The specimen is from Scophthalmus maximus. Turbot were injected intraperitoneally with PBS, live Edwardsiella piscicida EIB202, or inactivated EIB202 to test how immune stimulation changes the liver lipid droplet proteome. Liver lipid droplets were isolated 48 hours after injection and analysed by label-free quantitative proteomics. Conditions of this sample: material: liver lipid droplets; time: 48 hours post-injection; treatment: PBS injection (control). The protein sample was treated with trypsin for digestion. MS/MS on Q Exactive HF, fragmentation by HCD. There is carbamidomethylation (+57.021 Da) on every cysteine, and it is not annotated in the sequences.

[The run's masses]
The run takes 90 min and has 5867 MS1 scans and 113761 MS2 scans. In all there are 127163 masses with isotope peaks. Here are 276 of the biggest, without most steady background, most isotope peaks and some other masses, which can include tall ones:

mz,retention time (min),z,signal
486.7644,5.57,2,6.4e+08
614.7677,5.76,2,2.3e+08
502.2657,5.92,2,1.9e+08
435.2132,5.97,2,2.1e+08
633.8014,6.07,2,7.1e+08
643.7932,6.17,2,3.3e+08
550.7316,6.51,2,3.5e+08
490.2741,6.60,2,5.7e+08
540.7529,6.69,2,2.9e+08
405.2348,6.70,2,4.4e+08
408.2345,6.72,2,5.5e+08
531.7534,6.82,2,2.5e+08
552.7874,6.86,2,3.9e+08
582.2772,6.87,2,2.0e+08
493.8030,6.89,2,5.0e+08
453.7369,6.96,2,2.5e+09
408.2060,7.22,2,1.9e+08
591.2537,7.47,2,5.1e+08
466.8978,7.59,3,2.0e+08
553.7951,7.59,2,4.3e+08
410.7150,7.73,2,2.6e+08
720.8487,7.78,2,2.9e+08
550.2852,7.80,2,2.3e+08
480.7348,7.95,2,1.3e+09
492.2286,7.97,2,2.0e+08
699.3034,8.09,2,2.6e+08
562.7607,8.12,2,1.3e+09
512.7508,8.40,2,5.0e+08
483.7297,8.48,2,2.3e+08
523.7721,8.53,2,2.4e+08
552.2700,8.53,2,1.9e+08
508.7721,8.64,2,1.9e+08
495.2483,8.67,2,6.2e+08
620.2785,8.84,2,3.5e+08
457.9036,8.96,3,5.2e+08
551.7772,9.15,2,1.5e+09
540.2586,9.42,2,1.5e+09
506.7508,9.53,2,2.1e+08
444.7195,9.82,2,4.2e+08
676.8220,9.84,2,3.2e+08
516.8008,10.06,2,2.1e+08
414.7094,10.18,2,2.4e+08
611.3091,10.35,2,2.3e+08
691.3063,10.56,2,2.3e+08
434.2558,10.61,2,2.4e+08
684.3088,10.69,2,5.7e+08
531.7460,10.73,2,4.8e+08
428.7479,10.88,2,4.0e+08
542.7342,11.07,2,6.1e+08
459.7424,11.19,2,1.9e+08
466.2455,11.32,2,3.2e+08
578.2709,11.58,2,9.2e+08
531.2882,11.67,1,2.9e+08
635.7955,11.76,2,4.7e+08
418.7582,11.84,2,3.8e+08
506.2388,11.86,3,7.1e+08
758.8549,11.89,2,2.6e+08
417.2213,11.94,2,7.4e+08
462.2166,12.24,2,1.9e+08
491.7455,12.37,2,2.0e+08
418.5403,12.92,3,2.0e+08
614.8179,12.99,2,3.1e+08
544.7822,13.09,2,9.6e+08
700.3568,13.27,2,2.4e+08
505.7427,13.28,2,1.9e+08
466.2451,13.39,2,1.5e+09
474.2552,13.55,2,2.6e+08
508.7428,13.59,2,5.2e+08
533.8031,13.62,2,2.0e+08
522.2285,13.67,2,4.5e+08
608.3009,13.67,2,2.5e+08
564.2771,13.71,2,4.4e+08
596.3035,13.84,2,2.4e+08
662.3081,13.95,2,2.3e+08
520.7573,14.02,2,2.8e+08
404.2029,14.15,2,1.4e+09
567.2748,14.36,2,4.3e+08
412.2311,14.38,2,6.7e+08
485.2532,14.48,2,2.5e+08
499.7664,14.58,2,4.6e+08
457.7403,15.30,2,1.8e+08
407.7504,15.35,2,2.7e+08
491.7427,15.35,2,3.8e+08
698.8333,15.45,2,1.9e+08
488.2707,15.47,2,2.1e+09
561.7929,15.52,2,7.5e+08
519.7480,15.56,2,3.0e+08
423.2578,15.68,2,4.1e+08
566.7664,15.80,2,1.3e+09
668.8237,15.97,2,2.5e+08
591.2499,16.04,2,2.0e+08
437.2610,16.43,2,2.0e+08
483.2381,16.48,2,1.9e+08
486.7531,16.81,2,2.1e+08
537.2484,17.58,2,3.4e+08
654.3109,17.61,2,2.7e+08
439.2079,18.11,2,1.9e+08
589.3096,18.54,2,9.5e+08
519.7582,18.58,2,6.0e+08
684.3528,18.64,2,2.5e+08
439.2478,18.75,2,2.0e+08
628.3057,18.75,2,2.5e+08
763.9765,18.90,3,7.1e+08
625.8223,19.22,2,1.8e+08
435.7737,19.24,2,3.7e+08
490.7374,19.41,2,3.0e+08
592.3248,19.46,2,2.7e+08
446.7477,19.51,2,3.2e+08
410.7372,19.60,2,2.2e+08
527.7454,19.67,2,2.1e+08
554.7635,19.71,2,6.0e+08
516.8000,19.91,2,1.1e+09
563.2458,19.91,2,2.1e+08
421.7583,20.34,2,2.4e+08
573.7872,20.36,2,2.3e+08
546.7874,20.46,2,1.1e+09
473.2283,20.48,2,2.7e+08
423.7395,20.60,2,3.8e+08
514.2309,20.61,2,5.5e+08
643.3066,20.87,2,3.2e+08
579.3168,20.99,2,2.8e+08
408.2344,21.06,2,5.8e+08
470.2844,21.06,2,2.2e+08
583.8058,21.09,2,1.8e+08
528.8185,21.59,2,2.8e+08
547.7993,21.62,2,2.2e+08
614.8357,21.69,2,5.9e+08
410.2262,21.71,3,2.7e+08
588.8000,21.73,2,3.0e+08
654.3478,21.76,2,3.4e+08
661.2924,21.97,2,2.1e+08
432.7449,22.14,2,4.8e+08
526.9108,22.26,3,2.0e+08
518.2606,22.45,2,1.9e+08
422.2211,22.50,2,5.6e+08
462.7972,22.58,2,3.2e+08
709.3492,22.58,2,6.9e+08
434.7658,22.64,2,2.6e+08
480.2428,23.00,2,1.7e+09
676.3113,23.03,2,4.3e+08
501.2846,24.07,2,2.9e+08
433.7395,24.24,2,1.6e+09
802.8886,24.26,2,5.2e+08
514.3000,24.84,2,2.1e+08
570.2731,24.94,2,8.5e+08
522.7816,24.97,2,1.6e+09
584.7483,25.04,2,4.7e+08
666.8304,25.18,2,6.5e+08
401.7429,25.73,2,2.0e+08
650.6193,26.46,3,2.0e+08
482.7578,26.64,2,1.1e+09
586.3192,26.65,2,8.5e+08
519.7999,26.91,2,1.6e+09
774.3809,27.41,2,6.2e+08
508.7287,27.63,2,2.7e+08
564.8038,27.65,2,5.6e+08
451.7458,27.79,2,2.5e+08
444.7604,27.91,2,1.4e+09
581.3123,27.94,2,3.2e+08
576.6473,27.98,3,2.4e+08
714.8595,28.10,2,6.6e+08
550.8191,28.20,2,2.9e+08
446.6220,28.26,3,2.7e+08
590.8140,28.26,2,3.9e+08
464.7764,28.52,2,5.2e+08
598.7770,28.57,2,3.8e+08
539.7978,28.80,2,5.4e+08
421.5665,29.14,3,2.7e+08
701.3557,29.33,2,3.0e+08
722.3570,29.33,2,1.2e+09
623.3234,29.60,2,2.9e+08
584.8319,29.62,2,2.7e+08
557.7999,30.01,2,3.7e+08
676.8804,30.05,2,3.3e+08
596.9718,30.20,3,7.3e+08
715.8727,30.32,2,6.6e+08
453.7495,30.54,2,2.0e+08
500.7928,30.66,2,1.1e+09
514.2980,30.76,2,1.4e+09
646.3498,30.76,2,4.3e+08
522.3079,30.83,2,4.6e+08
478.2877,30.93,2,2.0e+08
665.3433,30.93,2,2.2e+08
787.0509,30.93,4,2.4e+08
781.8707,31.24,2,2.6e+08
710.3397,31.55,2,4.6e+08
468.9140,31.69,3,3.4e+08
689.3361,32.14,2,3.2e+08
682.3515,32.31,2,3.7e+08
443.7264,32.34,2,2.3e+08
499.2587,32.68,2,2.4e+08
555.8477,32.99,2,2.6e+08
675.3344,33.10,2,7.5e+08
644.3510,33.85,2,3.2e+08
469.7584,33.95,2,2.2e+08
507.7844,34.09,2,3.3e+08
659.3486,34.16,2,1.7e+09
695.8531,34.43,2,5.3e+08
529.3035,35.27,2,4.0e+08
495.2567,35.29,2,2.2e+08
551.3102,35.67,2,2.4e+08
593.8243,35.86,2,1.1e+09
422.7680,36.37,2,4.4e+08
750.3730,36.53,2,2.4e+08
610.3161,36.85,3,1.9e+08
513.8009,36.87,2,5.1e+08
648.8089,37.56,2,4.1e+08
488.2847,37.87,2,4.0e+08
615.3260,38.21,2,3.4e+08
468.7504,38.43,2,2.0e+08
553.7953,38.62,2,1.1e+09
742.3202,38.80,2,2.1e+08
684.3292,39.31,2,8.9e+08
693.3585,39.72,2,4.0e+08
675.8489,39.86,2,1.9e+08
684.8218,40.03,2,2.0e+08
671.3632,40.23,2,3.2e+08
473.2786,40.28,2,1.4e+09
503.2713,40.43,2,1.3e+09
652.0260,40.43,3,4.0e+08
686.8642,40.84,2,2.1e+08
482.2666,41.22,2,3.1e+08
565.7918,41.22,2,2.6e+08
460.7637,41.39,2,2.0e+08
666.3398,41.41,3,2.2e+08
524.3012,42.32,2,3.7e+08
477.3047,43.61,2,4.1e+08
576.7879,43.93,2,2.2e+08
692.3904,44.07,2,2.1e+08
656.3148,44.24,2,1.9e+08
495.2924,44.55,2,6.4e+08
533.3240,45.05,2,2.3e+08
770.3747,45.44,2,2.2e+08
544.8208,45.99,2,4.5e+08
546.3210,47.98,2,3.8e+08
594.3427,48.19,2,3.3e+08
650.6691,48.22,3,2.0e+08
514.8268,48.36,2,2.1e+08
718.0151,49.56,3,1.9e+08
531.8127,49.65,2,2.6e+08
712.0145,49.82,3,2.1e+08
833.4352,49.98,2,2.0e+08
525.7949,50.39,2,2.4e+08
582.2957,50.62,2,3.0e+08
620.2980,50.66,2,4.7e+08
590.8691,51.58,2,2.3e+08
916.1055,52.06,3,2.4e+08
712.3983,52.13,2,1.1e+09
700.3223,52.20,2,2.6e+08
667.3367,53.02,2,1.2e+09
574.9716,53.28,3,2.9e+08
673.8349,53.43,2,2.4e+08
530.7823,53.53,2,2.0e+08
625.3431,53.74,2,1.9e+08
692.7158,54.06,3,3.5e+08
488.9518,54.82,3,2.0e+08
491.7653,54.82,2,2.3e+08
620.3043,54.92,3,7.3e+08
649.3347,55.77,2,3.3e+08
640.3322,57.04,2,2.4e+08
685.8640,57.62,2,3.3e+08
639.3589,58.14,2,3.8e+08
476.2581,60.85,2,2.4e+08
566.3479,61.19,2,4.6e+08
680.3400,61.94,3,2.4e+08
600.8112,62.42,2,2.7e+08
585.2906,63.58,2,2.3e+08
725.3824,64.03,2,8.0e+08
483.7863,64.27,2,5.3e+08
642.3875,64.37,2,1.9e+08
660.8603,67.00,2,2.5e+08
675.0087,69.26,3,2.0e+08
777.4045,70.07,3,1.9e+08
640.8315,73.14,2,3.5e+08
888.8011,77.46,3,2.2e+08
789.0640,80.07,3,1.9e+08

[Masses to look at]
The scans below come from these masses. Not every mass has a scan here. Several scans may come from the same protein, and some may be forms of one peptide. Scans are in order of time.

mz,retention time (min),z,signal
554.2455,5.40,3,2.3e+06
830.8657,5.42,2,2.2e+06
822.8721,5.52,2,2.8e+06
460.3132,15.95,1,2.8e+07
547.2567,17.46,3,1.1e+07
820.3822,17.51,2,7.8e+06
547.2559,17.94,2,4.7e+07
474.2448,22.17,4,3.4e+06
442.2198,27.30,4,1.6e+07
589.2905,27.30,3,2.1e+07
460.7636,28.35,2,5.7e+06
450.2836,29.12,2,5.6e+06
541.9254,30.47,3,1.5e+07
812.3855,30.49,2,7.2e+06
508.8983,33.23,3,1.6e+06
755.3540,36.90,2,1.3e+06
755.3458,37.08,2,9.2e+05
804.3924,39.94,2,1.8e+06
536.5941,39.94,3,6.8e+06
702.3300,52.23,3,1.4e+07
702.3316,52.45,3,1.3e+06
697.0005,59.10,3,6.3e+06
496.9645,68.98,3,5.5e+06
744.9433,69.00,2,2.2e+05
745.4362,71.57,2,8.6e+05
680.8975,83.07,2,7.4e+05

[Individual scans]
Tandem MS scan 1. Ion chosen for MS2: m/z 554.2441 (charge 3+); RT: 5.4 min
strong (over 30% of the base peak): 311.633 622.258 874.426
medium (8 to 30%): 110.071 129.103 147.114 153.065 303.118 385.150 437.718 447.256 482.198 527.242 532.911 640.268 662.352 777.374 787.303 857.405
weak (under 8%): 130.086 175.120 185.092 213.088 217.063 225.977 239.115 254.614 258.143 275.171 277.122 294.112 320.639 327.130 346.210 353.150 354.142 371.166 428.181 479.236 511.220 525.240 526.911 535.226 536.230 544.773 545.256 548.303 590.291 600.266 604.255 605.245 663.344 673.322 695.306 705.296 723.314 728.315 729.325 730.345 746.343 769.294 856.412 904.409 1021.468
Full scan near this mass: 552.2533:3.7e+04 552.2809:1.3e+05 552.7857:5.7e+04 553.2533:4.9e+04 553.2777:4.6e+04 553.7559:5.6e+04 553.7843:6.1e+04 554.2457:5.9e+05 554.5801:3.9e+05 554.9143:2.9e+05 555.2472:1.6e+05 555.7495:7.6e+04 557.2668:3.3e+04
Likeliest peptide: HTDQASM[Oxidation]PDNTTAQK
Conf.: 99%
Fragment assignments:
| m/z | ion |
|---|---|
| 147.11 | y1 +K |
| 275.17 | y2 +Q |
| 346.21 | y3 +A |
| 447.26 | y4 +T |
| 548.30 | y5 +T |
| 662.35 | y6 +N |
| 777.37 | y7 +D |
| 874.43 | y8 +P |
| 437.72 | y8++ |
| 1021.47 | y9 +M[Oxidation] |
| 239.12 | b2 +HT |
| 354.14 | b3 +D |
| 482.20 | b4 +Q |
| 277.12 | b5++ +A |
| 640.27 | b6 +S |
| 320.64 | b6++ |
| 787.30 | b7 +M[Oxidation] |
| 129.10 | y1-H2O |
| 130.09 | y1-NH3 |
| 258.14 | y2-NH3 |
| 856.41 | y8-H2O |
| 857.41 | y8-NH3 |
| 535.23 | b5-H2O |
| 622.26 | b6-H2O |
| 311.63 | b6-H2O++ |
| 769.29 | b7-H2O |
| 385.15 | b7-H2O++ |
| 532.91 | p-CH4SO+++ |
| 185.09 | int PD-CO |
| 213.09 | int PD |
| 327.13 | int PDN |
| 600.27 | int PDNTTA |
| 110.07 | immonium H |

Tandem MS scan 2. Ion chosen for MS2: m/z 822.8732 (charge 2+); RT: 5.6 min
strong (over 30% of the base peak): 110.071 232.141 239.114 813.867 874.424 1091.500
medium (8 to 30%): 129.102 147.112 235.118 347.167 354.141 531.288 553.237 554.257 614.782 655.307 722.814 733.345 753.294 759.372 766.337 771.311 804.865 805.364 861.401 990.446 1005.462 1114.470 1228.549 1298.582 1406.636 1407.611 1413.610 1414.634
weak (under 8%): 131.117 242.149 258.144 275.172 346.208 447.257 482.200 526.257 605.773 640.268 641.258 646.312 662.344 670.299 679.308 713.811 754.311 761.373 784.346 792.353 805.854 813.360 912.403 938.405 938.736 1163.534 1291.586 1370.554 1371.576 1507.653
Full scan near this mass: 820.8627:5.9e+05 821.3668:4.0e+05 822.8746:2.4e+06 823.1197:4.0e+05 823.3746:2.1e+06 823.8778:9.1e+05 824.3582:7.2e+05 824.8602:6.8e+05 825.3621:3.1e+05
Compared with scan 1, this peptide measures about 15.98 Da lighter. Shared peaks include that scan's b4, b6, y1, y2, y3, y4, y6 and y8. Shifted by that mass: that scan's b7 to 771.31.
Likeliest peptide: HTDQASMPDNTTAQK
Conf.: 90%
Fragment assignments:
| m/z | ion |
|---|---|
| 147.11 | y1 +K |
| 275.17 | y2 +Q |
| 346.21 | y3 +A |
| 447.26 | y4 +T |
| 662.34 | y6 +NT |
| 874.42 | y8 +PD |
| 1005.46 | y9 +M |
| 1163.53 | y11 +AS |
| 1291.59 | y12 +Q |
| 646.31 | y12++ |
| 1406.64 | y13 +D |
| 1507.65 | y14 +T |
| 239.11 | b2 +HT |
| 354.14 | b3 +D |
| 482.20 | b4 +Q |
| 553.24 | b5 +A |
| 640.27 | b6 +S |
| 771.31 | b7 +M |
| 1370.55 | b13 |
| 129.10 | y1-H2O |
| 258.14 | y2-NH3 |
| 759.37 | y7-H2O |
| 753.29 | b7-H2O |
| 641.26 | b12-H2O++ |
| 813.87 | p-H2O++ |
| 110.07 | immonium H |

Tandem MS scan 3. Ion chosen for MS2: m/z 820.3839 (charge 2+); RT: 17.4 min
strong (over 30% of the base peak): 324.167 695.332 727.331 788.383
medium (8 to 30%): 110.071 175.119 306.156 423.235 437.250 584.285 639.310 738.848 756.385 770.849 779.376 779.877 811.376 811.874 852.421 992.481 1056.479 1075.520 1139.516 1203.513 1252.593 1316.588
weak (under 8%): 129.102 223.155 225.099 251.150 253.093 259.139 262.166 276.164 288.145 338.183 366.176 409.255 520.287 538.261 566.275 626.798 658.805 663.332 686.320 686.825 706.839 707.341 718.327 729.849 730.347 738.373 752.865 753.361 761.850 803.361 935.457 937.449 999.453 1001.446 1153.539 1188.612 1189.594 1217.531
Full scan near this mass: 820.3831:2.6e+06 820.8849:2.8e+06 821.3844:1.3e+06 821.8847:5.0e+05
Likeliest peptide: VSHLM[Oxidation]GM[Oxidation]NVTDFTR
Conf.: 99%
Fragment assignments:
| m/z | ion |
|---|---|
| 175.12 | y1 +R |
| 276.16 | y2 +T |
| 423.24 | y3 +F |
| 538.26 | y4 +D |
| 639.31 | y5 +T |
| 738.37 | y6 +V |
| 852.42 | y7 +N |
| 999.45 | y8 +M[Oxidation] |
| 1056.48 | y9 +G |
| 1203.51 | y10 +M[Oxidation] |
| 1316.59 | y11 +L |
| 658.81 | y11++ |
| 727.33 | y12++ +H |
| 770.85 | y13++ +S |
| 324.17 | b3 +VSH |
| 437.25 | b4 +L |
| 584.29 | b5 +M[Oxidation] |
| 1001.45 | b9 |
| 1217.53 | b11 +TD |
| 259.14 | y2-NH3 |
| 935.46 | y8-CH4SO |
| 992.48 | y9-CH4SO |
| 1139.52 | y10-CH4SO |
| 1252.59 | y11-CH4SO |
| 695.33 | y12-CH4SO++ |
| 718.33 | y12-H2O++ |
| 738.85 | y13-CH4SO++ |
| 306.16 | b3-H2O |
| 520.29 | b5-CH4SO |
| 566.28 | b5-H2O |
| 937.45 | b9-CH4SO |
| 409.26 | a4 |
| 788.38 | p-CH4SO++ |
| 811.38 | p-H2O++ |
| 811.87 | p-NH3++ |
| 223.16 | int HL-CO |
| 225.10 | int SH |
| 251.15 | int HL |
| 338.18 | int SHL |
| 110.07 | immonium H |

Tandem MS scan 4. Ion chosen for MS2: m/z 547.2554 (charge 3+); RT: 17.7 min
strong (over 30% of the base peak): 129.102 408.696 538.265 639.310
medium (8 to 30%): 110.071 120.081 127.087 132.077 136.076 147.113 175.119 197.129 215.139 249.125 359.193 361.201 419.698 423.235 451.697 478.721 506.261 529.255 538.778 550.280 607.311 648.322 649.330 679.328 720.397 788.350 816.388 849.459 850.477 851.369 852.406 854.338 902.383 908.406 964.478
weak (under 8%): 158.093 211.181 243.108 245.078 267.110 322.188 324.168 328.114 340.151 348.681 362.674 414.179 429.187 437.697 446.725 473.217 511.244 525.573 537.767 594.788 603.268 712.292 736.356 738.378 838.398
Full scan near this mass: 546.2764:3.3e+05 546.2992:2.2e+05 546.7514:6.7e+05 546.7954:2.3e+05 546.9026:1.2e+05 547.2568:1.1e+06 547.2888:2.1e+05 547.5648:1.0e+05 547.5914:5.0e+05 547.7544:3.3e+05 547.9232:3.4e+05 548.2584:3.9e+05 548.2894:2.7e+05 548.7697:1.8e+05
The same neutral mass as scan 3, in a different charge state and at about the same time. Shared peaks include that scan's b3, y1, y3, y4, y5 and y6.
Likeliest peptide: VSHLM[Oxidation]GM[Oxidation]NVTDFTR
Conf.: 99%
Fragment assignments:
| m/z | ion |
|---|---|
| 175.12 | y1 +R |
| 423.24 | y3 +FT |
| 538.27 | y4 +D |
| 639.31 | y5 +T |
| 738.38 | y6 +V |
| 324.17 | b3 +VSH |
| 788.35 | b7 |
| 902.38 | b8 +N |
| 451.70 | b8++ |
| 158.09 | y1-NH3 |
| 110.07 | immonium H |
| 120.08 | immonium F |
Looks chimeric with: EIDETFPDK [z=2] - y1 147.11, y3 359.19, y4 506.26, y5 607.31, y6 736.36

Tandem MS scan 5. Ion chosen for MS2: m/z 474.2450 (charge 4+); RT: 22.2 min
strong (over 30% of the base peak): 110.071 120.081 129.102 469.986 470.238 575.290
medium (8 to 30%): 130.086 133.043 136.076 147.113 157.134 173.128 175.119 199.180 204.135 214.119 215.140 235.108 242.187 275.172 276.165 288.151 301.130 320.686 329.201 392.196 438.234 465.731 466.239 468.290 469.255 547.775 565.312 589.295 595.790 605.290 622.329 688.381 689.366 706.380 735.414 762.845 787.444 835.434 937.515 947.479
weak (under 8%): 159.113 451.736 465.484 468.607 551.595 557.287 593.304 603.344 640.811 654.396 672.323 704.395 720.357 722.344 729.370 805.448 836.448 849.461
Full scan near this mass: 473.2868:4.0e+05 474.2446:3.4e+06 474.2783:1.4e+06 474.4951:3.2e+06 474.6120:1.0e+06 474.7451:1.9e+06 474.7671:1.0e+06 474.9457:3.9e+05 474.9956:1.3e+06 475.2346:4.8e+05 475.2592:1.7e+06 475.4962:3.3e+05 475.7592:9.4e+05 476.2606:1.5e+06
Likeliest peptide: KLKDEADFCVIHYAGK
Conf.: 99%
Fragment assignments:
| m/z | ion |
|---|---|
| 147.11 | y1 +K |
| 204.14 | y2 +G |
| 275.17 | y3 +A |
| 438.23 | y4 +Y |
| 575.29 | y5 +H |
| 288.15 | y5++ |
| 688.38 | y6 +I |
| 787.44 | y7 +V |
| 547.78 | y9++ +FC |
| 605.29 | y10++ +D |
| 640.81 | y11++ +A |
| 762.85 | y13++ +DE |
| 551.60 | y14+++ +K |
| 589.30 | y15+++ +L |
| 242.19 | b2 +KL |
| 947.48 | b8 |
| 129.10 | y1-H2O |
| 130.09 | y1-NH3 |
| 468.29 | b4-NH3 |
| 392.20 | b7-NH3++ |
| 465.73 | b8-NH3++ |
| 720.36 | b12-NH3++ |
| 469.99 | p-NH3++++ |
| 235.11 | int YA |
| 301.13 | int HY |
| 110.07 | immonium H |
| 120.08 | immonium F |
| 133.04 | immonium C(cam) |
| 136.08 | immonium Y |
| 470.24 | p-NH3++++ isotope |
Looks chimeric with: VNLGVGAYR [z=2] - y1 175.12, b2 214.12, y4 466.24, y5 565.31, y6 622.33, y7 735.41, y8 849.46

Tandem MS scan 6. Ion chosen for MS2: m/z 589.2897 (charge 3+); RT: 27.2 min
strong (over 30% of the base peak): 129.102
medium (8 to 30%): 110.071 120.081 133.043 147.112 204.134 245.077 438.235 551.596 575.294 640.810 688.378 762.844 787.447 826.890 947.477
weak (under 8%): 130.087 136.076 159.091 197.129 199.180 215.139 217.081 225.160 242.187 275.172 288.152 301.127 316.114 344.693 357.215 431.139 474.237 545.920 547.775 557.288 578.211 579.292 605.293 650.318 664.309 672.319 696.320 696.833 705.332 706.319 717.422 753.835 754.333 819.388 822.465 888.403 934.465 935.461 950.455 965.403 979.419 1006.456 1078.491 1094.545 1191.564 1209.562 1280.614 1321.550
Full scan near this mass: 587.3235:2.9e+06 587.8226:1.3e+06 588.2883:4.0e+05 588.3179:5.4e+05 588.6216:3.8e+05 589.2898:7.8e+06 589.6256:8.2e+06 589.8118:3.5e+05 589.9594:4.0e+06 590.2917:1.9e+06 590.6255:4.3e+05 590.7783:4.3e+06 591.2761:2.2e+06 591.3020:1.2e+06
Compared with scan 5, the neutral mass is about 128.10 Da lighter. Recurring here: that scan's y5++, y6, y7, y9++, y10++, y11++, y13++ and y14+++. Moved by the same mass: that scan's b8 to 819.39 (b7 here).
Likeliest peptide: LKDEADFCVIHYAGK
Conf.: 99%
Fragment assignments:
| m/z | ion |
|---|---|
| 147.11 | y1 +K |
| 204.13 | y2 +G |
| 275.17 | y3 +A |
| 438.24 | y4 +Y |
| 575.29 | y5 +H |
| 288.15 | y5++ |
| 688.38 | y6 +I |
| 344.69 | y6++ |
| 787.45 | y7 +V |
| 947.48 | y8 +C |
| 474.24 | y8++ |
| 1094.55 | y9 +F |
| 547.78 | y9++ |
| 1209.56 | y10 +D |
| 605.29 | y10++ |
| 1280.61 | y11 +A |
| 640.81 | y11++ |
| 705.33 | y12++ +E |
| 762.84 | y13++ +D |
| 826.89 | y14++ +K |
| 551.60 | y14+++ |
| 242.19 | b2 +LK |
| 357.22 | b3 +D |
| 557.29 | b5 +EA |
| 672.32 | b6 +D |
| 819.39 | b7 +F |
| 979.42 | b8 +C |
| 1078.49 | b9 +V |
| 1191.56 | b10 +I |
| 129.10 | y1-H2O |
| 130.09 | y1-NH3 |
| 696.32 | y12-H2O++ |
| 753.84 | y13-H2O++ |
| 754.33 | y13-NH3++ |
| 225.16 | b2-NH3 |
| 217.08 | int DE-CO |
| 245.08 | int DE |
| 301.13 | int HY |
| 316.11 | int DEA |
| 431.14 | int DEAD |
| 110.07 | immonium H |
| 120.08 | immonium F |
| 133.04 | immonium C(cam) |
| 136.08 | immonium Y |

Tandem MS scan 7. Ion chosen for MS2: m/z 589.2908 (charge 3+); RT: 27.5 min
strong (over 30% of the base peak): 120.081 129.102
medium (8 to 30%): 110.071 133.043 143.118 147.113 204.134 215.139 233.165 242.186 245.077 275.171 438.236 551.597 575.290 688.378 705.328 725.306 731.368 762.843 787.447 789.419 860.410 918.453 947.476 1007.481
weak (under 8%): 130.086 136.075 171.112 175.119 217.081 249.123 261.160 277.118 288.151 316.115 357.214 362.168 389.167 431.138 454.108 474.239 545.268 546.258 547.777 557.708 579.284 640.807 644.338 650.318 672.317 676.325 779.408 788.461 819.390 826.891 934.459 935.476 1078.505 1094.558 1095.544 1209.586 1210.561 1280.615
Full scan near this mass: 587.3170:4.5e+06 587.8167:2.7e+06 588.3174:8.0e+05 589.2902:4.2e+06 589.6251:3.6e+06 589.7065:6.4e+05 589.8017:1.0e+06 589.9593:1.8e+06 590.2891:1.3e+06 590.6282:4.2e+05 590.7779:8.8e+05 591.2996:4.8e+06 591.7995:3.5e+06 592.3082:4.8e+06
Same precursor as scan 6 and at about the same time. Shared peaks include scan 6's y8++, y9++, y11, y11++, y12++, y13++, y14++ and y14+++.
Likeliest peptide: LKDEADFCVIHYAGK
Conf.: 99%
Fragment assignments:
| m/z | ion |
|---|---|
| 147.11 | y1 +K |
| 204.13 | y2 +G |
| 275.17 | y3 +A |
| 438.24 | y4 +Y |
| 575.29 | y5 +H |
| 288.15 | y5++ |
| 688.38 | y6 +I |
| 787.45 | y7 +V |
| 947.48 | y8 +C |
| 474.24 | y8++ |
| 547.78 | y9++ +F |
| 1280.62 | y11 +AD |
| 640.81 | y11++ |
| 705.33 | y12++ +E |
| 762.84 | y13++ +D |
| 826.89 | y14++ +K |
| 551.60 | y14+++ |
| 242.19 | b2 +LK |
| 357.21 | b3 +D |
| 672.32 | b6 +EAD |
| 819.39 | b7 +F |
| 129.10 | y1-H2O |
| 130.09 | y1-NH3 |
| 217.08 | int DE-CO |
| 245.08 | int DE |
| 316.12 | int DEA |
| 431.14 | int DEAD |
| 110.07 | immonium H |
| 120.08 | immonium F |
| 133.04 | immonium C(cam) |
| 136.08 | immonium Y |

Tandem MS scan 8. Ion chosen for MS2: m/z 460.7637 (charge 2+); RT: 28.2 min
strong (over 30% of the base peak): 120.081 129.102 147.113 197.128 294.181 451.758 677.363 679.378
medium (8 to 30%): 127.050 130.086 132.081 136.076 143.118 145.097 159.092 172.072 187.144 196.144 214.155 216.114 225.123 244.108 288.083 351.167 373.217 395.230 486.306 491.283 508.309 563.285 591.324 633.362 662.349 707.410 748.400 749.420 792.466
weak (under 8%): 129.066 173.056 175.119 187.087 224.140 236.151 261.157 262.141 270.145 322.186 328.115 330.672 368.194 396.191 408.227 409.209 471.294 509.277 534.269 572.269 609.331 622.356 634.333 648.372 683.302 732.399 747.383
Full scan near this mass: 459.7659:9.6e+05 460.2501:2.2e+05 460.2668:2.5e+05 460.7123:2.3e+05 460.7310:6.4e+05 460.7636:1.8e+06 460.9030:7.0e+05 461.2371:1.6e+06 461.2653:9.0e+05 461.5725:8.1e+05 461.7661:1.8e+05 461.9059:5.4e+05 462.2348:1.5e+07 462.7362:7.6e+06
Likeliest peptide: QLGNLTFK
Conf.: 99%
Fragment assignments:
| m/z | ion |
|---|---|
| 147.11 | y1 +K |
| 294.18 | y2 +F |
| 395.23 | y3 +T |
| 508.31 | y4 +L |
| 622.36 | y5 +N |
| 679.38 | y6 +G |
| 792.47 | y7 +L |
| 129.10 | y1-H2O |
| 130.09 | y1-NH3 |
| 491.28 | y4-NH3 |
| 662.35 | y6-NH3 |
| 224.14 | b2-H2O |
| 225.12 | b2-NH3 |
| 396.19 | b4-NH3 |
| 509.28 | b5-NH3 |
| 609.33 | b6-H2O |
| 214.16 | a2 |
| 451.76 | p-H2O++ |
| 172.07 | int GN |
| 120.08 | immonium F |

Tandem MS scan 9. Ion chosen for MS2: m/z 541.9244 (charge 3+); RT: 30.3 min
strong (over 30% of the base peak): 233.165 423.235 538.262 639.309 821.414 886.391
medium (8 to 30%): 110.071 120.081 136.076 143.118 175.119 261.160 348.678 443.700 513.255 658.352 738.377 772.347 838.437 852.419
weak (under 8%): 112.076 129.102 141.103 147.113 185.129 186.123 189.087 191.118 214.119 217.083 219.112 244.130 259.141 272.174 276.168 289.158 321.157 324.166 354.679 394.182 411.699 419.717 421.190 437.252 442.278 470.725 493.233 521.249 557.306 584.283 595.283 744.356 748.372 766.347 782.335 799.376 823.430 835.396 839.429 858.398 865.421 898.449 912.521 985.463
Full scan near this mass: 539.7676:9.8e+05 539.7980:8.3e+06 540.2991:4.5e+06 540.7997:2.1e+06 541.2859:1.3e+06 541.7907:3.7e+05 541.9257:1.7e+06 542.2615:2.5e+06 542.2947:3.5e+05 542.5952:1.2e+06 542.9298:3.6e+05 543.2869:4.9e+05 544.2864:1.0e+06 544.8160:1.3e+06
Against scan 4, this peptide measures about 15.99 Da lighter. Recurring here: scan 4's b3, y1, y3, y4, y5 and y6. Moved by the same mass, divided by the ion's charge: scan 4's b7 to 772.35, b8 to 886.39, b8++ to 443.70.
Likeliest peptide: VSHLM[Oxidation]GMNVTDFTR
Conf.: 98%
Fragment assignments:
| m/z | ion |
|---|---|
| 175.12 | y1 +R |
| 276.17 | y2 +T |
| 423.24 | y3 +F |
| 538.26 | y4 +D |
| 639.31 | y5 +T |
| 738.38 | y6 +V |
| 852.42 | y7 +N |
| 324.17 | b3 +VSH |
| 437.25 | b4 +L |
| 584.28 | b5 +M[Oxidation] |
| 321.16 | b6++ +G |
| 772.35 | b7 +M |
| 886.39 | b8 +N |
| 443.70 | b8++ |
| 985.46 | b9 +V |
| 493.23 | b9++ |
| 259.14 | y2-NH3 |
| 835.40 | y7-NH3 |
| 744.36 | a7 |
| 858.40 | a8 |
| 186.12 | int NV-CO |
| 189.09 | int TD-CO |
| 214.12 | int NV |
| 217.08 | int TD |
| 110.07 | immonium H |
| 120.08 | immonium F |

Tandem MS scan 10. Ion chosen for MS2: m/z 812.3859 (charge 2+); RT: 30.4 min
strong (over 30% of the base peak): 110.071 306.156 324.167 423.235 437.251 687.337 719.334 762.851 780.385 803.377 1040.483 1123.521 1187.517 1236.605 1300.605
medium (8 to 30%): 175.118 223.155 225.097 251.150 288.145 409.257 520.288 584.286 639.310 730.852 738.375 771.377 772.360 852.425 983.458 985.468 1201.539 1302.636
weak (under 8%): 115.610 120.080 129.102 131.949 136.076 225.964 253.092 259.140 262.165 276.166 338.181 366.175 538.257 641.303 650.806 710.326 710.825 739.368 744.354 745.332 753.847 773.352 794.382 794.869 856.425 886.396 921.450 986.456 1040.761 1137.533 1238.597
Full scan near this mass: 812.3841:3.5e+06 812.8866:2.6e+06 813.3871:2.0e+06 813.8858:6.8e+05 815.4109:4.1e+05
Same neutral mass as scan 9, at another charge and at about the same time. Recurring here: scan 9's b9, y1, y2, y3, y4, y5, y6 and y7.
Likeliest peptide: VSHLM[Oxidation]GMNVTDFTR
Conf.: 99%
Fragment assignments:
| m/z | ion |
|---|---|
| 175.12 | y1 +R |
| 276.17 | y2 +T |
| 423.24 | y3 +F |
| 538.26 | y4 +D |
| 639.31 | y5 +T |
| 738.38 | y6 +V |
| 852.43 | y7 +N |
| 983.46 | y8 +M |
| 1040.48 | y9 +G |
| 1187.52 | y10 +M[Oxidation] |
| 1300.61 | y11 +L |
| 650.81 | y11++ |
| 719.33 | y12++ +H |
| 762.85 | y13++ +S |
| 324.17 | b3 +VSH |
| 437.25 | b4 +L |
| 584.29 | b5 +M[Oxidation] |
| 641.30 | b6 +G |
| 886.40 | b8 +MN |
| 985.47 | b9 +V |
| 1201.54 | b11 +TD |
| 259.14 | y2-NH3 |
| 1123.52 | y10-CH4SO |
| 1236.61 | y11-CH4SO |
| 687.34 | y12-CH4SO++ |
| 710.33 | y12-H2O++ |
| 710.83 | y12-NH3++ |
| 730.85 | y13-CH4SO++ |
| 753.85 | y13-H2O++ |
| 306.16 | b3-H2O |
| 520.29 | b5-CH4SO |
| 1137.53 | b11-CH4SO |
| 409.26 | a4 |
| 780.39 | p-CH4SO++ |
| 803.38 | p-H2O++ |
| 223.16 | int HL-CO |
| 225.10 | int SH |
| 251.15 | int HL |
| 338.18 | int SHL |
| 110.07 | immonium H |
| 120.08 | immonium F |

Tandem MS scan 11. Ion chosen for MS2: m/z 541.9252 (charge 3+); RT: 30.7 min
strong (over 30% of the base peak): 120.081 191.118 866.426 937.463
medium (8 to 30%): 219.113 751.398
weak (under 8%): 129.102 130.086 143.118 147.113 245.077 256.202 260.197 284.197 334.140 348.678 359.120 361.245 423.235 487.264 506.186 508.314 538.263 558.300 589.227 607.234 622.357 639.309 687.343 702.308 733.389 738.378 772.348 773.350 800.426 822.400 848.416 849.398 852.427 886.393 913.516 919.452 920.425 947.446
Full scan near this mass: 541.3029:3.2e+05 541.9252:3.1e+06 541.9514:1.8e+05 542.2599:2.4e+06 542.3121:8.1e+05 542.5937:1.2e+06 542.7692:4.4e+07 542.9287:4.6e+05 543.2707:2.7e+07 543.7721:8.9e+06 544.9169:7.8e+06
The same precursor as scan 9 and at about the same time. The peaks in common include scan 9's b7, b8, y3, y4, y5, y6 and y7.
Likeliest peptide: VSHLM[Oxidation]GMNVTDFTR
Conf.: 55%
Next best: VSHLMGM[Oxidation]NVTDFTR (35%)
The site of the modification is ambiguous.
Fragment assignments (top candidate):
| m/z | ion |
|---|---|
| 423.24 | y3 +FTR |
| 538.26 | y4 +D |
| 639.31 | y5 +T |
| 738.38 | y6 +V |
| 852.43 | y7 +N |
| 772.35 | b7 |
| 886.39 | b8 +N |
| 120.08 | immonium F |
Looks chimeric with: FADENFTLK [z=2] - y1 147.11, b2 219.11, y2 260.20, b3 334.14, y3 361.25, y4 508.31, y5 622.36, y6 751.40, y7 866.43, y8 937.46

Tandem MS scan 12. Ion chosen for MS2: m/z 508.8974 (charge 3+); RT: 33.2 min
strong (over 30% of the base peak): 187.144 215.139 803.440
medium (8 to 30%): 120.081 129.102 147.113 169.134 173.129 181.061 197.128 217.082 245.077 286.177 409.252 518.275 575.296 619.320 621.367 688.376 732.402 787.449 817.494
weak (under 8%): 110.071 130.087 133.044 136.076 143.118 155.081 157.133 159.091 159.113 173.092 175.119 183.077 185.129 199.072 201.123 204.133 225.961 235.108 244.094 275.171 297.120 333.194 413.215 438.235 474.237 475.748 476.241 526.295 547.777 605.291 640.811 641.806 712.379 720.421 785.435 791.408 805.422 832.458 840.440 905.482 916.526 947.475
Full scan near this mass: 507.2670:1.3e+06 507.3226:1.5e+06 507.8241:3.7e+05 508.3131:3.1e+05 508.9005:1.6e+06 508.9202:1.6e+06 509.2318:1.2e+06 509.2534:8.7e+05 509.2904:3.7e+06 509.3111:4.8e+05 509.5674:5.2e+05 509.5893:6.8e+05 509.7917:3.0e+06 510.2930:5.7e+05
Against scan 6, this peptide measures about 241.18 Da lighter. The peaks in common include that scan's y5, y6, y7, y8, y8++, y9++, y10++ and y11++.
Likeliest peptide: DEADFCVIHYAGK
Conf.: 99%
Fragment assignments:
| m/z | ion |
|---|---|
| 147.11 | y1 +K |
| 204.13 | y2 +G |
| 275.17 | y3 +A |
| 438.24 | y4 +Y |
| 575.30 | y5 +H |
| 688.38 | y6 +I |
| 787.45 | y7 +V |
| 947.48 | y8 +C |
| 474.24 | y8++ |
| 547.78 | y9++ +F |
| 605.29 | y10++ +D |
| 640.81 | y11++ +A |
| 245.08 | b2 +DE |
| 129.10 | y1-H2O |
| 130.09 | y1-NH3 |
| 217.08 | a2 |
| 110.07 | immonium H |
| 120.08 | immonium F |
| 133.04 | immonium C(cam) |
| 136.08 | immonium Y |
Looks chimeric with: TLALTGQWK [z=2] - b2 215.14, b3 286.18, y2 333.19, y4 518.28, y5 619.32, y6 732.40, y7 803.44, y8 916.53

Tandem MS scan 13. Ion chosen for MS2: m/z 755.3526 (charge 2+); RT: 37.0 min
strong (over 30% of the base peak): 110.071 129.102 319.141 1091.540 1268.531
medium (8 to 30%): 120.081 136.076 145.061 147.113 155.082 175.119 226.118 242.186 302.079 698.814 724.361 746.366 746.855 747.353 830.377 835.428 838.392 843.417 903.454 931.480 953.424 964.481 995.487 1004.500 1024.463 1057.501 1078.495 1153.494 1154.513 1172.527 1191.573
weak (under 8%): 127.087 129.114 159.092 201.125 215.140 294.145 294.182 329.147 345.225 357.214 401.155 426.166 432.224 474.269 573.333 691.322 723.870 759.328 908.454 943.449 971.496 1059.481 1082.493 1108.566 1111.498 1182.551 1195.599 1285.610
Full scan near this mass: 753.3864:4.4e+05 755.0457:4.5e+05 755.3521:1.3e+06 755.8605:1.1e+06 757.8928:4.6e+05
Relative to scan 6, this peptide measures about 256.16 Da lighter. Shared peaks include scan 6's b2, b3, b9 and b10. Moved by the same mass: that scan's y5 to 319.14 (y2 here), y6 to 432.22 (y3 here), y8 to 691.32 (y5 here), y9 to 838.39 (y6 here), y10 to 953.42 (y7 here).
Likeliest peptide: LKDEADFCVIHY
Conf.: 99%
Fragment assignments:
| m/z | ion |
|---|---|
| 319.14 | y2 +HY |
| 432.22 | y3 +I |
| 691.32 | y5 +CV |
| 838.39 | y6 +F |
| 953.42 | y7 +D |
| 1024.46 | y8 +A |
| 1153.49 | y9 +E |
| 1268.53 | y10 +D |
| 698.81 | y11++ +K |
| 242.19 | b2 +LK |
| 357.21 | b3 +D |
| 1078.50 | b9 |
| 1191.57 | b10 +I |
| 110.07 | immonium H |
| 120.08 | immonium F |
| 136.08 | immonium Y |

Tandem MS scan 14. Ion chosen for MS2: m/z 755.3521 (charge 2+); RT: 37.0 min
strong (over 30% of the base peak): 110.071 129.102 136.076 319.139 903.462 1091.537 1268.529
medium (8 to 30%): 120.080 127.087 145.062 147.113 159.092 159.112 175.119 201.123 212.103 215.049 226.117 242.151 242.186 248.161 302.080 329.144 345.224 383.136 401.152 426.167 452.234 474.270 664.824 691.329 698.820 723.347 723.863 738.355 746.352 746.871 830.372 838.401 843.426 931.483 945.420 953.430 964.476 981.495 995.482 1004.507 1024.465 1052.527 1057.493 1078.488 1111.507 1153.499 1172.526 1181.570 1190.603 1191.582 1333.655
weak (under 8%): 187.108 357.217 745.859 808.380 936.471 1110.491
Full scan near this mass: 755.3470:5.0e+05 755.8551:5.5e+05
The same precursor as scan 13 and at about the same time. Shared peaks include that scan's y2, y5, y6, y7, y8, y9, y10 and y11++.
Likeliest peptide: LKDEADFCVIHY
Conf.: 99%
Fragment assignments:
| m/z | ion |
|---|---|
| 319.14 | y2 +HY |
| 691.33 | y5 +CVI |
| 838.40 | y6 +F |
| 953.43 | y7 +D |
| 1024.47 | y8 +A |
| 1153.50 | y9 +E |
| 1268.53 | y10 +D |
| 698.82 | y11++ +K |
| 242.19 | b2 +LK |
| 357.22 | b3 +D |
| 1078.49 | b9 |
| 1191.58 | b10 +I |
| 664.82 | b11++ +H |
| 746.35 | p-H2O++ |
| 110.07 | immonium H |
| 120.08 | immonium F |
| 136.08 | immonium Y |

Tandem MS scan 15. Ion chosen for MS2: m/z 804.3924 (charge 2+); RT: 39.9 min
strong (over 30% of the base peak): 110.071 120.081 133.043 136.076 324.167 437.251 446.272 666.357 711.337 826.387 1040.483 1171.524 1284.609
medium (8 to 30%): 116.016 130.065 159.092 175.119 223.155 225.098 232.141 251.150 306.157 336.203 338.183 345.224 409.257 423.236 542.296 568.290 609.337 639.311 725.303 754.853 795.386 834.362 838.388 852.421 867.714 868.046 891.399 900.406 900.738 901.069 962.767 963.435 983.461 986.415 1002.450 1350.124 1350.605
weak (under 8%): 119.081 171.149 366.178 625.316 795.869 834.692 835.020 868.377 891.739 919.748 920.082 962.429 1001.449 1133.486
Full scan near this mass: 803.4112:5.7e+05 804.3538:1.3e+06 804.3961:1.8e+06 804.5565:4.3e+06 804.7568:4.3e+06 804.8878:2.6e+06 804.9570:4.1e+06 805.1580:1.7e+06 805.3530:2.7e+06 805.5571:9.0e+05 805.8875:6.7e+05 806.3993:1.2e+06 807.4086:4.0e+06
Against scan 9, this peptide measures about 15.98 Da lighter. Shared peaks include that scan's b3, b4, y1, y3, y5 and y7. Moved by the same mass: that scan's b5 to 568.29.
Likeliest peptide: VSHLMGMNVTDFTR
Conf.: 90%
Fragment assignments:
| m/z | ion |
|---|---|
| 175.12 | y1 +R |
| 423.24 | y3 +FT |
| 639.31 | y5 +TD |
| 852.42 | y7 +NV |
| 983.46 | y8 +M |
| 1040.48 | y9 +G |
| 1171.52 | y10 +M |
| 1284.61 | y11 +L |
| 711.34 | y12++ +H |
| 754.85 | y13++ +S |
| 324.17 | b3 +VSH |
| 437.25 | b4 +L |
| 568.29 | b5 +M |
| 625.32 | b6 +G |
| 306.16 | b3-H2O |
| 409.26 | a4 |
| 795.39 | p-H2O++ |
| 795.87 | p-NH3++ |
| 223.16 | int HL-CO |
| 225.10 | int SH |
| 251.15 | int HL |
| 338.18 | int SHL |
| 110.07 | immonium H |
| 120.08 | immonium F |

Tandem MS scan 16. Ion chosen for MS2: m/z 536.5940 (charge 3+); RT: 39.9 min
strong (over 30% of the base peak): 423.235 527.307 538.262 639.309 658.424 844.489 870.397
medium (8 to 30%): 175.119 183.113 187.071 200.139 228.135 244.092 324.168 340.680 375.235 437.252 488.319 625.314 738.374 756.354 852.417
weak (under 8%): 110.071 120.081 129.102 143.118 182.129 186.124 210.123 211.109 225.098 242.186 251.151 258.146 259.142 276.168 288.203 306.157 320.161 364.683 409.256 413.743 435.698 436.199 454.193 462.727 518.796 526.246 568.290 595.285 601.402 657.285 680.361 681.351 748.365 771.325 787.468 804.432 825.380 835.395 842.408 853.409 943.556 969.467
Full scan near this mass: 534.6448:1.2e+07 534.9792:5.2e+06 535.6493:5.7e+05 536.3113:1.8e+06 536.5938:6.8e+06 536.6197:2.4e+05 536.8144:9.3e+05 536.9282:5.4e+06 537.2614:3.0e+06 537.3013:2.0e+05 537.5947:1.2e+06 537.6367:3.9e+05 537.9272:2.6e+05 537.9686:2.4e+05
Same neutral mass as scan 15, at another charge and at about the same time. Shared peaks include scan 15's b3, b4, b5, b6, y1, y3, y5 and y7.
Likeliest peptide: VSHLMGMNVTDFTR
Conf.: 99%
Fragment assignments:
| m/z | ion |
|---|---|
| 175.12 | y1 +R |
| 276.17 | y2 +T |
| 423.24 | y3 +F |
| 538.26 | y4 +D |
| 639.31 | y5 +T |
| 320.16 | y5++ |
| 738.37 | y6 +V |
| 852.42 | y7 +N |
| 324.17 | b3 +VSH |
| 437.25 | b4 +L |
| 568.29 | b5 +M |
| 625.31 | b6 +G |
| 756.35 | b7 +M |
| 870.40 | b8 +N |
| 435.70 | b8++ |
| 969.47 | b9 +V |
| 259.14 | y2-NH3 |
| 835.40 | y7-NH3 |
| 306.16 | b3-H2O |
| 210.12 | b4-H2O++ |
| 409.26 | a4 |
| 842.41 | a8 |
| 225.10 | int SH |
| 251.15 | int HL |
| 110.07 | immonium H |
| 120.08 | immonium F |
Looks chimeric with: QVGEGLLSIR [z=2] - b2 228.14, y2 288.20, y3 375.24, y4 488.32, y5 601.40, y6 658.42, y7 787.47, y8 844.49, y9 943.56

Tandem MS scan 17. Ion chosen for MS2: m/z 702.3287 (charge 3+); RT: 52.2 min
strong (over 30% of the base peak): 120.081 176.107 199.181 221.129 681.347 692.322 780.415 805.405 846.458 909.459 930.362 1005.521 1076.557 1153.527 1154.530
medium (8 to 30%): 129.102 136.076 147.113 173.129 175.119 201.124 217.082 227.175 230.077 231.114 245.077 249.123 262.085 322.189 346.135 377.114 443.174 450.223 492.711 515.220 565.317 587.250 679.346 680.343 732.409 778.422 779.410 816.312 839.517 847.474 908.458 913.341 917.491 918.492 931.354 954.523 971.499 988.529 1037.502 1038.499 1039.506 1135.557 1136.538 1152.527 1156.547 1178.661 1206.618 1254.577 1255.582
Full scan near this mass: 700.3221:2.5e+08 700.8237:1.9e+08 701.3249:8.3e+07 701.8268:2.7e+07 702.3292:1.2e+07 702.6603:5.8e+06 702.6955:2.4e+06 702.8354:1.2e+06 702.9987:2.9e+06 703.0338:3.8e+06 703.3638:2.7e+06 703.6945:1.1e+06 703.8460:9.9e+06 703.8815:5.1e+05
Likeliest peptide: NM[Oxidation]DPLNDNVASLLNQSTDK
Conf.: 90%
Fragment assignments:
| m/z | ion |
|---|---|
| 147.11 | y1 +K |
| 450.22 | y4 +STD |
| 692.32 | y6 +NQ |
| 805.41 | y7 +L |
| 918.49 | y8 +L |
| 1005.52 | y9 +S |
| 1076.56 | y10 +A |
| 262.09 | b2 +NM[Oxidation] |
| 377.11 | b3 +D |
| 587.25 | b5 +PL |
| 816.31 | b7 +ND |
| 930.36 | b8 +N |
| 129.10 | y1-H2O |
| 913.34 | b8-NH3 |
Looks chimeric with: LLSLTNEEAM[Oxidation]AANEELTIK [z=3] - b2 227.18, y6 732.41, y7 846.46, y8 917.49, b9 971.50, y9 988.53

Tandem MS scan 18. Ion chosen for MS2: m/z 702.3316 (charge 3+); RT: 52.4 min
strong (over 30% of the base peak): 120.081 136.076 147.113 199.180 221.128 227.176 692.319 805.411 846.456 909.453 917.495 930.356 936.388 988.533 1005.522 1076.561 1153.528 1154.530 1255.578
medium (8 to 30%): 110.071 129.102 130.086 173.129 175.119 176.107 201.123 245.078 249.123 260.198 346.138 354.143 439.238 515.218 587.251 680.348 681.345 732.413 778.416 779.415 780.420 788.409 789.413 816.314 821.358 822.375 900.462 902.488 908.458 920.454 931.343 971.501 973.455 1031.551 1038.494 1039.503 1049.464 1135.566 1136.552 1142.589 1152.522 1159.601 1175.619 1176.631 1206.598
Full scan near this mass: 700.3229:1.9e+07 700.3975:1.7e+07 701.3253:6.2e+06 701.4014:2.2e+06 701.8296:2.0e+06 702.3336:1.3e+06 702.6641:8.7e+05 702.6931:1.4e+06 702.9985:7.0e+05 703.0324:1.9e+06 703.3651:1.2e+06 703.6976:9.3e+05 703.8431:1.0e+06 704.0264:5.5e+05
Same precursor as scan 17 and at about the same time. Recurring here: that scan's b5, b7, b8, y1, y6, y7, y9 and y10.
Likeliest peptide: NM[Oxidation]DPLNDNVASLLNQSTDK
Conf.: 90%
Fragment assignments:
| m/z | ion |
|---|---|
| 147.11 | y1 +K |
| 692.32 | y6 |
| 805.41 | y7 +L |
| 1005.52 | y9 +SL |
| 1076.56 | y10 +A |
| 1175.62 | y11 +V |
| 587.25 | b5 |
| 816.31 | b7 +ND |
| 930.36 | b8 +N |
| 129.10 | y1-H2O |
| 130.09 | y1-NH3 |
| 900.46 | y8-H2O |
| 1176.63 | y11 isotope |
Looks chimeric with: LLSLTNEEAM[Oxidation]AANEELTIK [z=3] - b2 227.18, y2 260.20, y6 732.41, y7 846.46, y8 917.50, b9 971.50, y9 988.53, y10 1135.57, y11 1206.60

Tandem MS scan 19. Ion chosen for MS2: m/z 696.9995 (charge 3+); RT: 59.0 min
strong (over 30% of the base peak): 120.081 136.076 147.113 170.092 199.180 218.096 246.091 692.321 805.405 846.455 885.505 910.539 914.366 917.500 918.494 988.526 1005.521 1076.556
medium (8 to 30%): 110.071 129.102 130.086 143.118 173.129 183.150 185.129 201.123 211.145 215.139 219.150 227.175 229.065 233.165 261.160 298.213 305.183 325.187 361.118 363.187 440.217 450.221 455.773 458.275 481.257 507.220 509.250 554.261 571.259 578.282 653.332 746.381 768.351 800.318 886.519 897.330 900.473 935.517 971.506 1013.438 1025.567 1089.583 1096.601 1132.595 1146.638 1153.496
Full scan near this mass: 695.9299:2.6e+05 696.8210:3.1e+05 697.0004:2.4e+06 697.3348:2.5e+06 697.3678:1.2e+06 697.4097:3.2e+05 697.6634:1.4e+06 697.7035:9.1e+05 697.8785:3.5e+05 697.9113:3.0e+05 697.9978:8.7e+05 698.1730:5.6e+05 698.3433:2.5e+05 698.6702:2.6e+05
Against scan 17, this peptide measures about 15.99 Da lighter. The peaks in common include that scan's y1, y4, y6, y7, y8, y9 and y10. Shifted by that mass: that scan's b2 to 246.09, b3 to 361.12, b5 to 571.26, b7 to 800.32, b8 to 914.37.
Likeliest peptide: NMDPLNDNVASLLNQSTDK
Conf.: 99%
Fragment assignments:
| m/z | ion |
|---|---|
| 147.11 | y1 +K |
| 363.19 | y3 +TD |
| 450.22 | y4 +S |
| 578.28 | y5 +Q |
| 692.32 | y6 +N |
| 805.41 | y7 +L |
| 918.49 | y8 +L |
| 1005.52 | y9 +S |
| 1076.56 | y10 +A |
| 246.09 | b2 +NM |
| 361.12 | b3 +D |
| 571.26 | b5 +PL |
| 800.32 | b7 +ND |
| 914.37 | b8 +N |
| 1013.44 | b9 +V |
| 129.10 | y1-H2O |
| 130.09 | y1-NH3 |
| 900.47 | y8-H2O |
| 229.07 | b2-NH3 |
| 897.33 | b8-NH3 |
| 1153.50 | b11-H2O |
| 218.10 | a2 |
| 173.13 | int SL-CO |
| 183.15 | int PL-CO |
| 199.18 | int LL-CO |
| 201.12 | int SL |
| 211.15 | int PL |
| 227.18 | int LL |
| 325.19 | int PLN |
| 440.22 | int DPLN |
Looks chimeric with: IALADPELLPSVR [z=2] - b2 185.13, b3 298.21, y4 458.28, y8 910.54, y9 1025.57, y10 1096.60

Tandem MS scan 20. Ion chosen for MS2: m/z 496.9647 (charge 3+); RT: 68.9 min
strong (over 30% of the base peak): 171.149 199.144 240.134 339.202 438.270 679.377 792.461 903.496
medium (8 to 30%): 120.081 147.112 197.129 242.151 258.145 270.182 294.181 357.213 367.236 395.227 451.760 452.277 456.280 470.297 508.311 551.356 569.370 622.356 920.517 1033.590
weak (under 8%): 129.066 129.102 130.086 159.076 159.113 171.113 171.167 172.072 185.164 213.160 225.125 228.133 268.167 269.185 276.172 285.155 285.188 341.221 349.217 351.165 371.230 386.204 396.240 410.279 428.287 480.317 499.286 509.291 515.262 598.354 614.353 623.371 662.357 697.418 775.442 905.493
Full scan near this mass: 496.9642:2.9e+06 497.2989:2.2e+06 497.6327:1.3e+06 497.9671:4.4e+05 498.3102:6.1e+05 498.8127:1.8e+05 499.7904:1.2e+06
Compared with scan 8, this peptide measures about 568.36 Da heavier. Recurring here: that scan's y1, y2, y3, y4, y5, y6 and y7.
Likeliest peptide: VVASVLQLGNLTFK
Conf.: 99%
Fragment assignments:
| m/z | ion |
|---|---|
| 147.11 | y1 +K |
| 294.18 | y2 +F |
| 395.23 | y3 +T |
| 508.31 | y4 +L |
| 622.36 | y5 +N |
| 679.38 | y6 +G |
| 792.46 | y7 +L |
| 920.52 | y8 +Q |
| 199.14 | b2 +VV |
| 270.18 | b3 +A |
| 357.21 | b4 +S |
| 456.28 | b5 +V |
| 569.37 | b6 +L |
| 697.42 | b7 +Q |
| 129.10 | y1-H2O |
| 130.09 | y1-NH3 |
| 276.17 | y2-H2O |
| 662.36 | y6-NH3 |
| 775.44 | y7-NH3 |
| 903.50 | y8-NH3 |
| 451.76 | y8-H2O++ |
| 339.20 | b4-H2O |
| 438.27 | b5-H2O |
| 551.36 | b6-H2O |
| 171.15 | a2 |
| 428.29 | a5 |
| 159.08 | int AS |
| 171.11 | int VA |
| 172.07 | int GN |
| 185.16 | int VL-CO |
| 213.16 | int VL |
| 228.13 | int NL |
| 240.13 | int VAS-H2O |
| 242.15 | int LQ |
| 258.15 | int VAS |
| 285.16 | int LGN |
| 371.23 | int ASVL |
| 386.20 | int GNLT |
| 120.08 | immonium F |

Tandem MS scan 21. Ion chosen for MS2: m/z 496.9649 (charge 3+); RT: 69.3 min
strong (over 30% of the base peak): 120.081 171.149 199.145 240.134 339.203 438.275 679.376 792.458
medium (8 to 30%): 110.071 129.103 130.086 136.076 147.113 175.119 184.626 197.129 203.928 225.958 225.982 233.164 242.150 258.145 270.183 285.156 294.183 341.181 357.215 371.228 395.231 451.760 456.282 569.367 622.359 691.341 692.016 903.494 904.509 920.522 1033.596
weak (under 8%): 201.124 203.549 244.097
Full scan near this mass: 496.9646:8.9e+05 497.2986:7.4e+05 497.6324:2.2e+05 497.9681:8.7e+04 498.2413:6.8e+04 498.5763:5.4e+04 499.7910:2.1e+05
Same precursor as scan 20 and at about the same time. The peaks in common include that scan's b6, y1, y2, y3, y5, y6, y7 and y8.
Likeliest peptide: VVASVLQLGNLTFK
Conf.: 99%
Fragment assignments:
| m/z | ion |
|---|---|
| 147.11 | y1 +K |
| 294.18 | y2 +F |
| 395.23 | y3 +T |
| 622.36 | y5 +NL |
| 679.38 | y6 +G |
| 792.46 | y7 +L |
| 920.52 | y8 +Q |
| 1033.60 | y9 +L |
| 199.15 | b2 +VV |
| 270.18 | b3 +A |
| 357.22 | b4 +S |
| 456.28 | b5 +V |
| 569.37 | b6 +L |
| 129.10 | y1-H2O |
| 130.09 | y1-NH3 |
| 903.49 | y8-NH3 |
| 451.76 | y8-H2O++ |
| 339.20 | b4-H2O |
| 438.28 | b5-H2O |
| 171.15 | a2 |
| 240.13 | int VAS-H2O |
| 242.15 | int LQ |
| 258.15 | int VAS |
| 285.16 | int LGN |
| 371.23 | int ASVL |
| 120.08 | immonium F |

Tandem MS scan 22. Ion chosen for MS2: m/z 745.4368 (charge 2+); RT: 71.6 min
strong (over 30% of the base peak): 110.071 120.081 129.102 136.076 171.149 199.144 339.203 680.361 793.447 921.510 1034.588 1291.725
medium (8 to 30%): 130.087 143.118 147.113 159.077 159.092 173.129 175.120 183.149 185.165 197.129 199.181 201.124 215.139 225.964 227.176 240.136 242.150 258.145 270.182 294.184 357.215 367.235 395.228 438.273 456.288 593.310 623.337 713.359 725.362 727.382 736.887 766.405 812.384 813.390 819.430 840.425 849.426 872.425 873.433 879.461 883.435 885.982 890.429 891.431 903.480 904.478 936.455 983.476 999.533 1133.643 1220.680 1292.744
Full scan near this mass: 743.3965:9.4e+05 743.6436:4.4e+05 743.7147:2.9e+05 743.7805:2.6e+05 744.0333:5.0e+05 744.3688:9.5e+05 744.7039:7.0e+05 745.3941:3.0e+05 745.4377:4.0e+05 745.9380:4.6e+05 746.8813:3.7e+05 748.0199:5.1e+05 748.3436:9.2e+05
Against scan 21, this peptide measures about 0.99 Da heavier. Recurring here: scan 21's b2, b3, b4, b5, y1, y2 and y3. Shifted by that mass: scan 21's y5 to 623.34, y6 to 680.36, y7 to 793.45, y8 to 921.51, y9 to 1034.59.
Likeliest peptide: VVASVLQLGN[Deamidated]LTFK
Conf.: 95%
Fragment assignments:
| m/z | ion |
|---|---|
| 147.11 | y1 +K |
| 294.18 | y2 +F |
| 395.23 | y3 +T |
| 623.34 | y5 +N[Deamidated]L |
| 680.36 | y6 +G |
| 793.45 | y7 +L |
| 921.51 | y8 +Q |
| 1034.59 | y9 +L |
| 1133.64 | y10 +V |
| 1220.68 | y11 +S |
| 1291.73 | y12 +A |
| 199.14 | b2 +VV |
| 270.18 | b3 +A |
| 357.22 | b4 +S |
| 456.29 | b5 +V |
| 129.10 | y1-H2O |
| 130.09 | y1-NH3 |
| 903.48 | y8-H2O |
| 904.48 | y8-NH3 |
| 339.20 | b4-H2O |
| 438.27 | b5-H2O |
| 171.15 | a2 |
| 159.08 | int AS |
| 197.13 | int LT-H2O |
| 215.14 | int LT |
| 240.14 | int VAS-H2O |
| 242.15 | int LQ |
| 258.15 | int VAS |
| 120.08 | immonium F |

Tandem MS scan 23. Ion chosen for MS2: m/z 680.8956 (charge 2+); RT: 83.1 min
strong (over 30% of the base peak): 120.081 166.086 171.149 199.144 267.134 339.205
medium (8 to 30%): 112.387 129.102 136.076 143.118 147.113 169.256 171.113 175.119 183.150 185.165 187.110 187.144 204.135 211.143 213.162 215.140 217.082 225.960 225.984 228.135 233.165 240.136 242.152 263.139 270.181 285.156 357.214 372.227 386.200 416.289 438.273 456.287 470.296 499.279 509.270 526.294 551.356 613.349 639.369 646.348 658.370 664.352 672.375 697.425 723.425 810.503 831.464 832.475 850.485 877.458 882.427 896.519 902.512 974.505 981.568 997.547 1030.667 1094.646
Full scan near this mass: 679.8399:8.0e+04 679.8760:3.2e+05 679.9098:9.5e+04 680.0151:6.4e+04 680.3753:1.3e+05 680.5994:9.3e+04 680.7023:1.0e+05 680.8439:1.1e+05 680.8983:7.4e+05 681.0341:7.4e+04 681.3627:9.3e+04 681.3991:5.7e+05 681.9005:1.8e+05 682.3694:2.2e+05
Against scan 20, the neutral mass is about 128.10 Da lighter. Shared peaks include that scan's b2, b3, b4, b5 and b7. Moved by the same mass: that scan's y2 to 166.09 (y1 here), y3 to 267.13 (y2 here).
Likeliest peptide: VVASVLQLGNLTF
Conf.: 99%
Fragment assignments:
| m/z | ion |
|---|---|
| 166.09 | y1 +F |
| 267.13 | y2 +T |
| 199.14 | b2 +VV |
| 270.18 | b3 +A |
| 357.21 | b4 +S |
| 456.29 | b5 +V |
| 697.43 | b7 +LQ |
| 810.50 | b8 +L |
| 981.57 | b10 +GN |
| 1094.65 | b11 +L |
| 646.35 | y6-H2O |
| 339.21 | b4-H2O |
| 438.27 | b5-H2O |
| 551.36 | b6-H2O |
| 171.15 | a2 |
| 672.38 | p-NH3++ |
| 143.12 | int VA-CO |
| 171.11 | int VA |
| 185.17 | int VL-CO |
| 187.14 | int LT-CO |
| 213.16 | int VL |
| 215.14 | int LT |
| 228.14 | int NL |
| 242.15 | int LQ |
| 285.16 | int LGN |
| 386.20 | int GNLT |
| 120.08 | immonium F |

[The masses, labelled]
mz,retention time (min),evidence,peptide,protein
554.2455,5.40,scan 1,HTDQASM[Oxidation]PDNTTAQK,Myosin-9 (A0A8D2ZMV8)
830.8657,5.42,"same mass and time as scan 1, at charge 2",HTDQASM[Oxidation]PDNTTAQK,Myosin-9 (A0A8D2ZMV8)
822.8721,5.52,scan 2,HTDQASMPDNTTAQK,Myosin-9 (A0A8D2ZMV8)
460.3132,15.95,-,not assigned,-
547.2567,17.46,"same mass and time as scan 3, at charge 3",VSHLM[Oxidation]GM[Oxidation]NVTDFTR,Myosin-9 (A0A8D2ZMV8)
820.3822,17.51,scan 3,VSHLM[Oxidation]GM[Oxidation]NVTDFTR,Myosin-9 (A0A8D2ZMV8)
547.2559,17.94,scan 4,VSHLM[Oxidation]GM[Oxidation]NVTDFTR,Myosin-9 (A0A8D2ZMV8)
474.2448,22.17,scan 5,KLKDEADFCVIHYAGK,Myosin-9 (A0A8D2ZMV8)
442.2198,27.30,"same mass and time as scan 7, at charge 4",LKDEADFCVIHYAGK,Myosin-9 (A0A8D2ZMV8)
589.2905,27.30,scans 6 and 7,LKDEADFCVIHYAGK,Myosin-9 (A0A8D2ZMV8)
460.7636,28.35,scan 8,QLGNLTFK,Myosin-9 (A0A8D2ZMV8)
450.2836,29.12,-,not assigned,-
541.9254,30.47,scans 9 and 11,VSHLM[Oxidation]GMNVTDFTR,Myosin-9 (A0A8D2ZMV8)
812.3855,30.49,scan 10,VSHLM[Oxidation]GMNVTDFTR,Myosin-9 (A0A8D2ZMV8)
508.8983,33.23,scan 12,DEADFCVIHYAGK,Myosin-9 (A0A8D2ZMV8)
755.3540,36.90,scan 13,LKDEADFCVIHY,Myosin-9 (A0A8D2ZMV8)
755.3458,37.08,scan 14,LKDEADFCVIHY,Myosin-9 (A0A8D2ZMV8)
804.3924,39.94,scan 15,VSHLMGMNVTDFTR,Myosin-9 (A0A8D2ZMV8)
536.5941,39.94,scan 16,VSHLMGMNVTDFTR,Myosin-9 (A0A8D2ZMV8)
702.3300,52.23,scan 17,NM[Oxidation]DPLNDNVASLLNQSTDK,Myosin-9 (A0A8D2ZMV8)
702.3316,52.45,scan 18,NM[Oxidation]DPLNDNVASLLNQSTDK,Myosin-9 (A0A8D2ZMV8)
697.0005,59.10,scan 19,NMDPLNDNVASLLNQSTDK,Myosin-9 (A0A8D2ZMV8)
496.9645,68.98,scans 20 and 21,VVASVLQLGNLTFK,Myosin-9 (A0A8D2ZMV8)
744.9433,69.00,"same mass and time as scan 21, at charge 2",VVASVLQLGNLTFK,Myosin-9 (A0A8D2ZMV8)
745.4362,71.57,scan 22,VVASVLQLGN[Deamidated]LTFK,Myosin-9 (A0A8D2ZMV8)
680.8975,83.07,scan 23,VVASVLQLGNLTF,Myosin-9 (A0A8D2ZMV8)

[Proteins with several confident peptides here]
- Scans 1, 2, 3, 4, 5, 6, 7, 8, 9, 10, 11, 12, 13, 14, 15, 16, 17, 18, 19, 20, 21, 22 and 23: 10 peptides of Myosin-9 (LOC118288546, A0A8D2ZMV8). These scans cover residues 347-360, 364-392, 566-581 and 593-611 of its 1959 residues.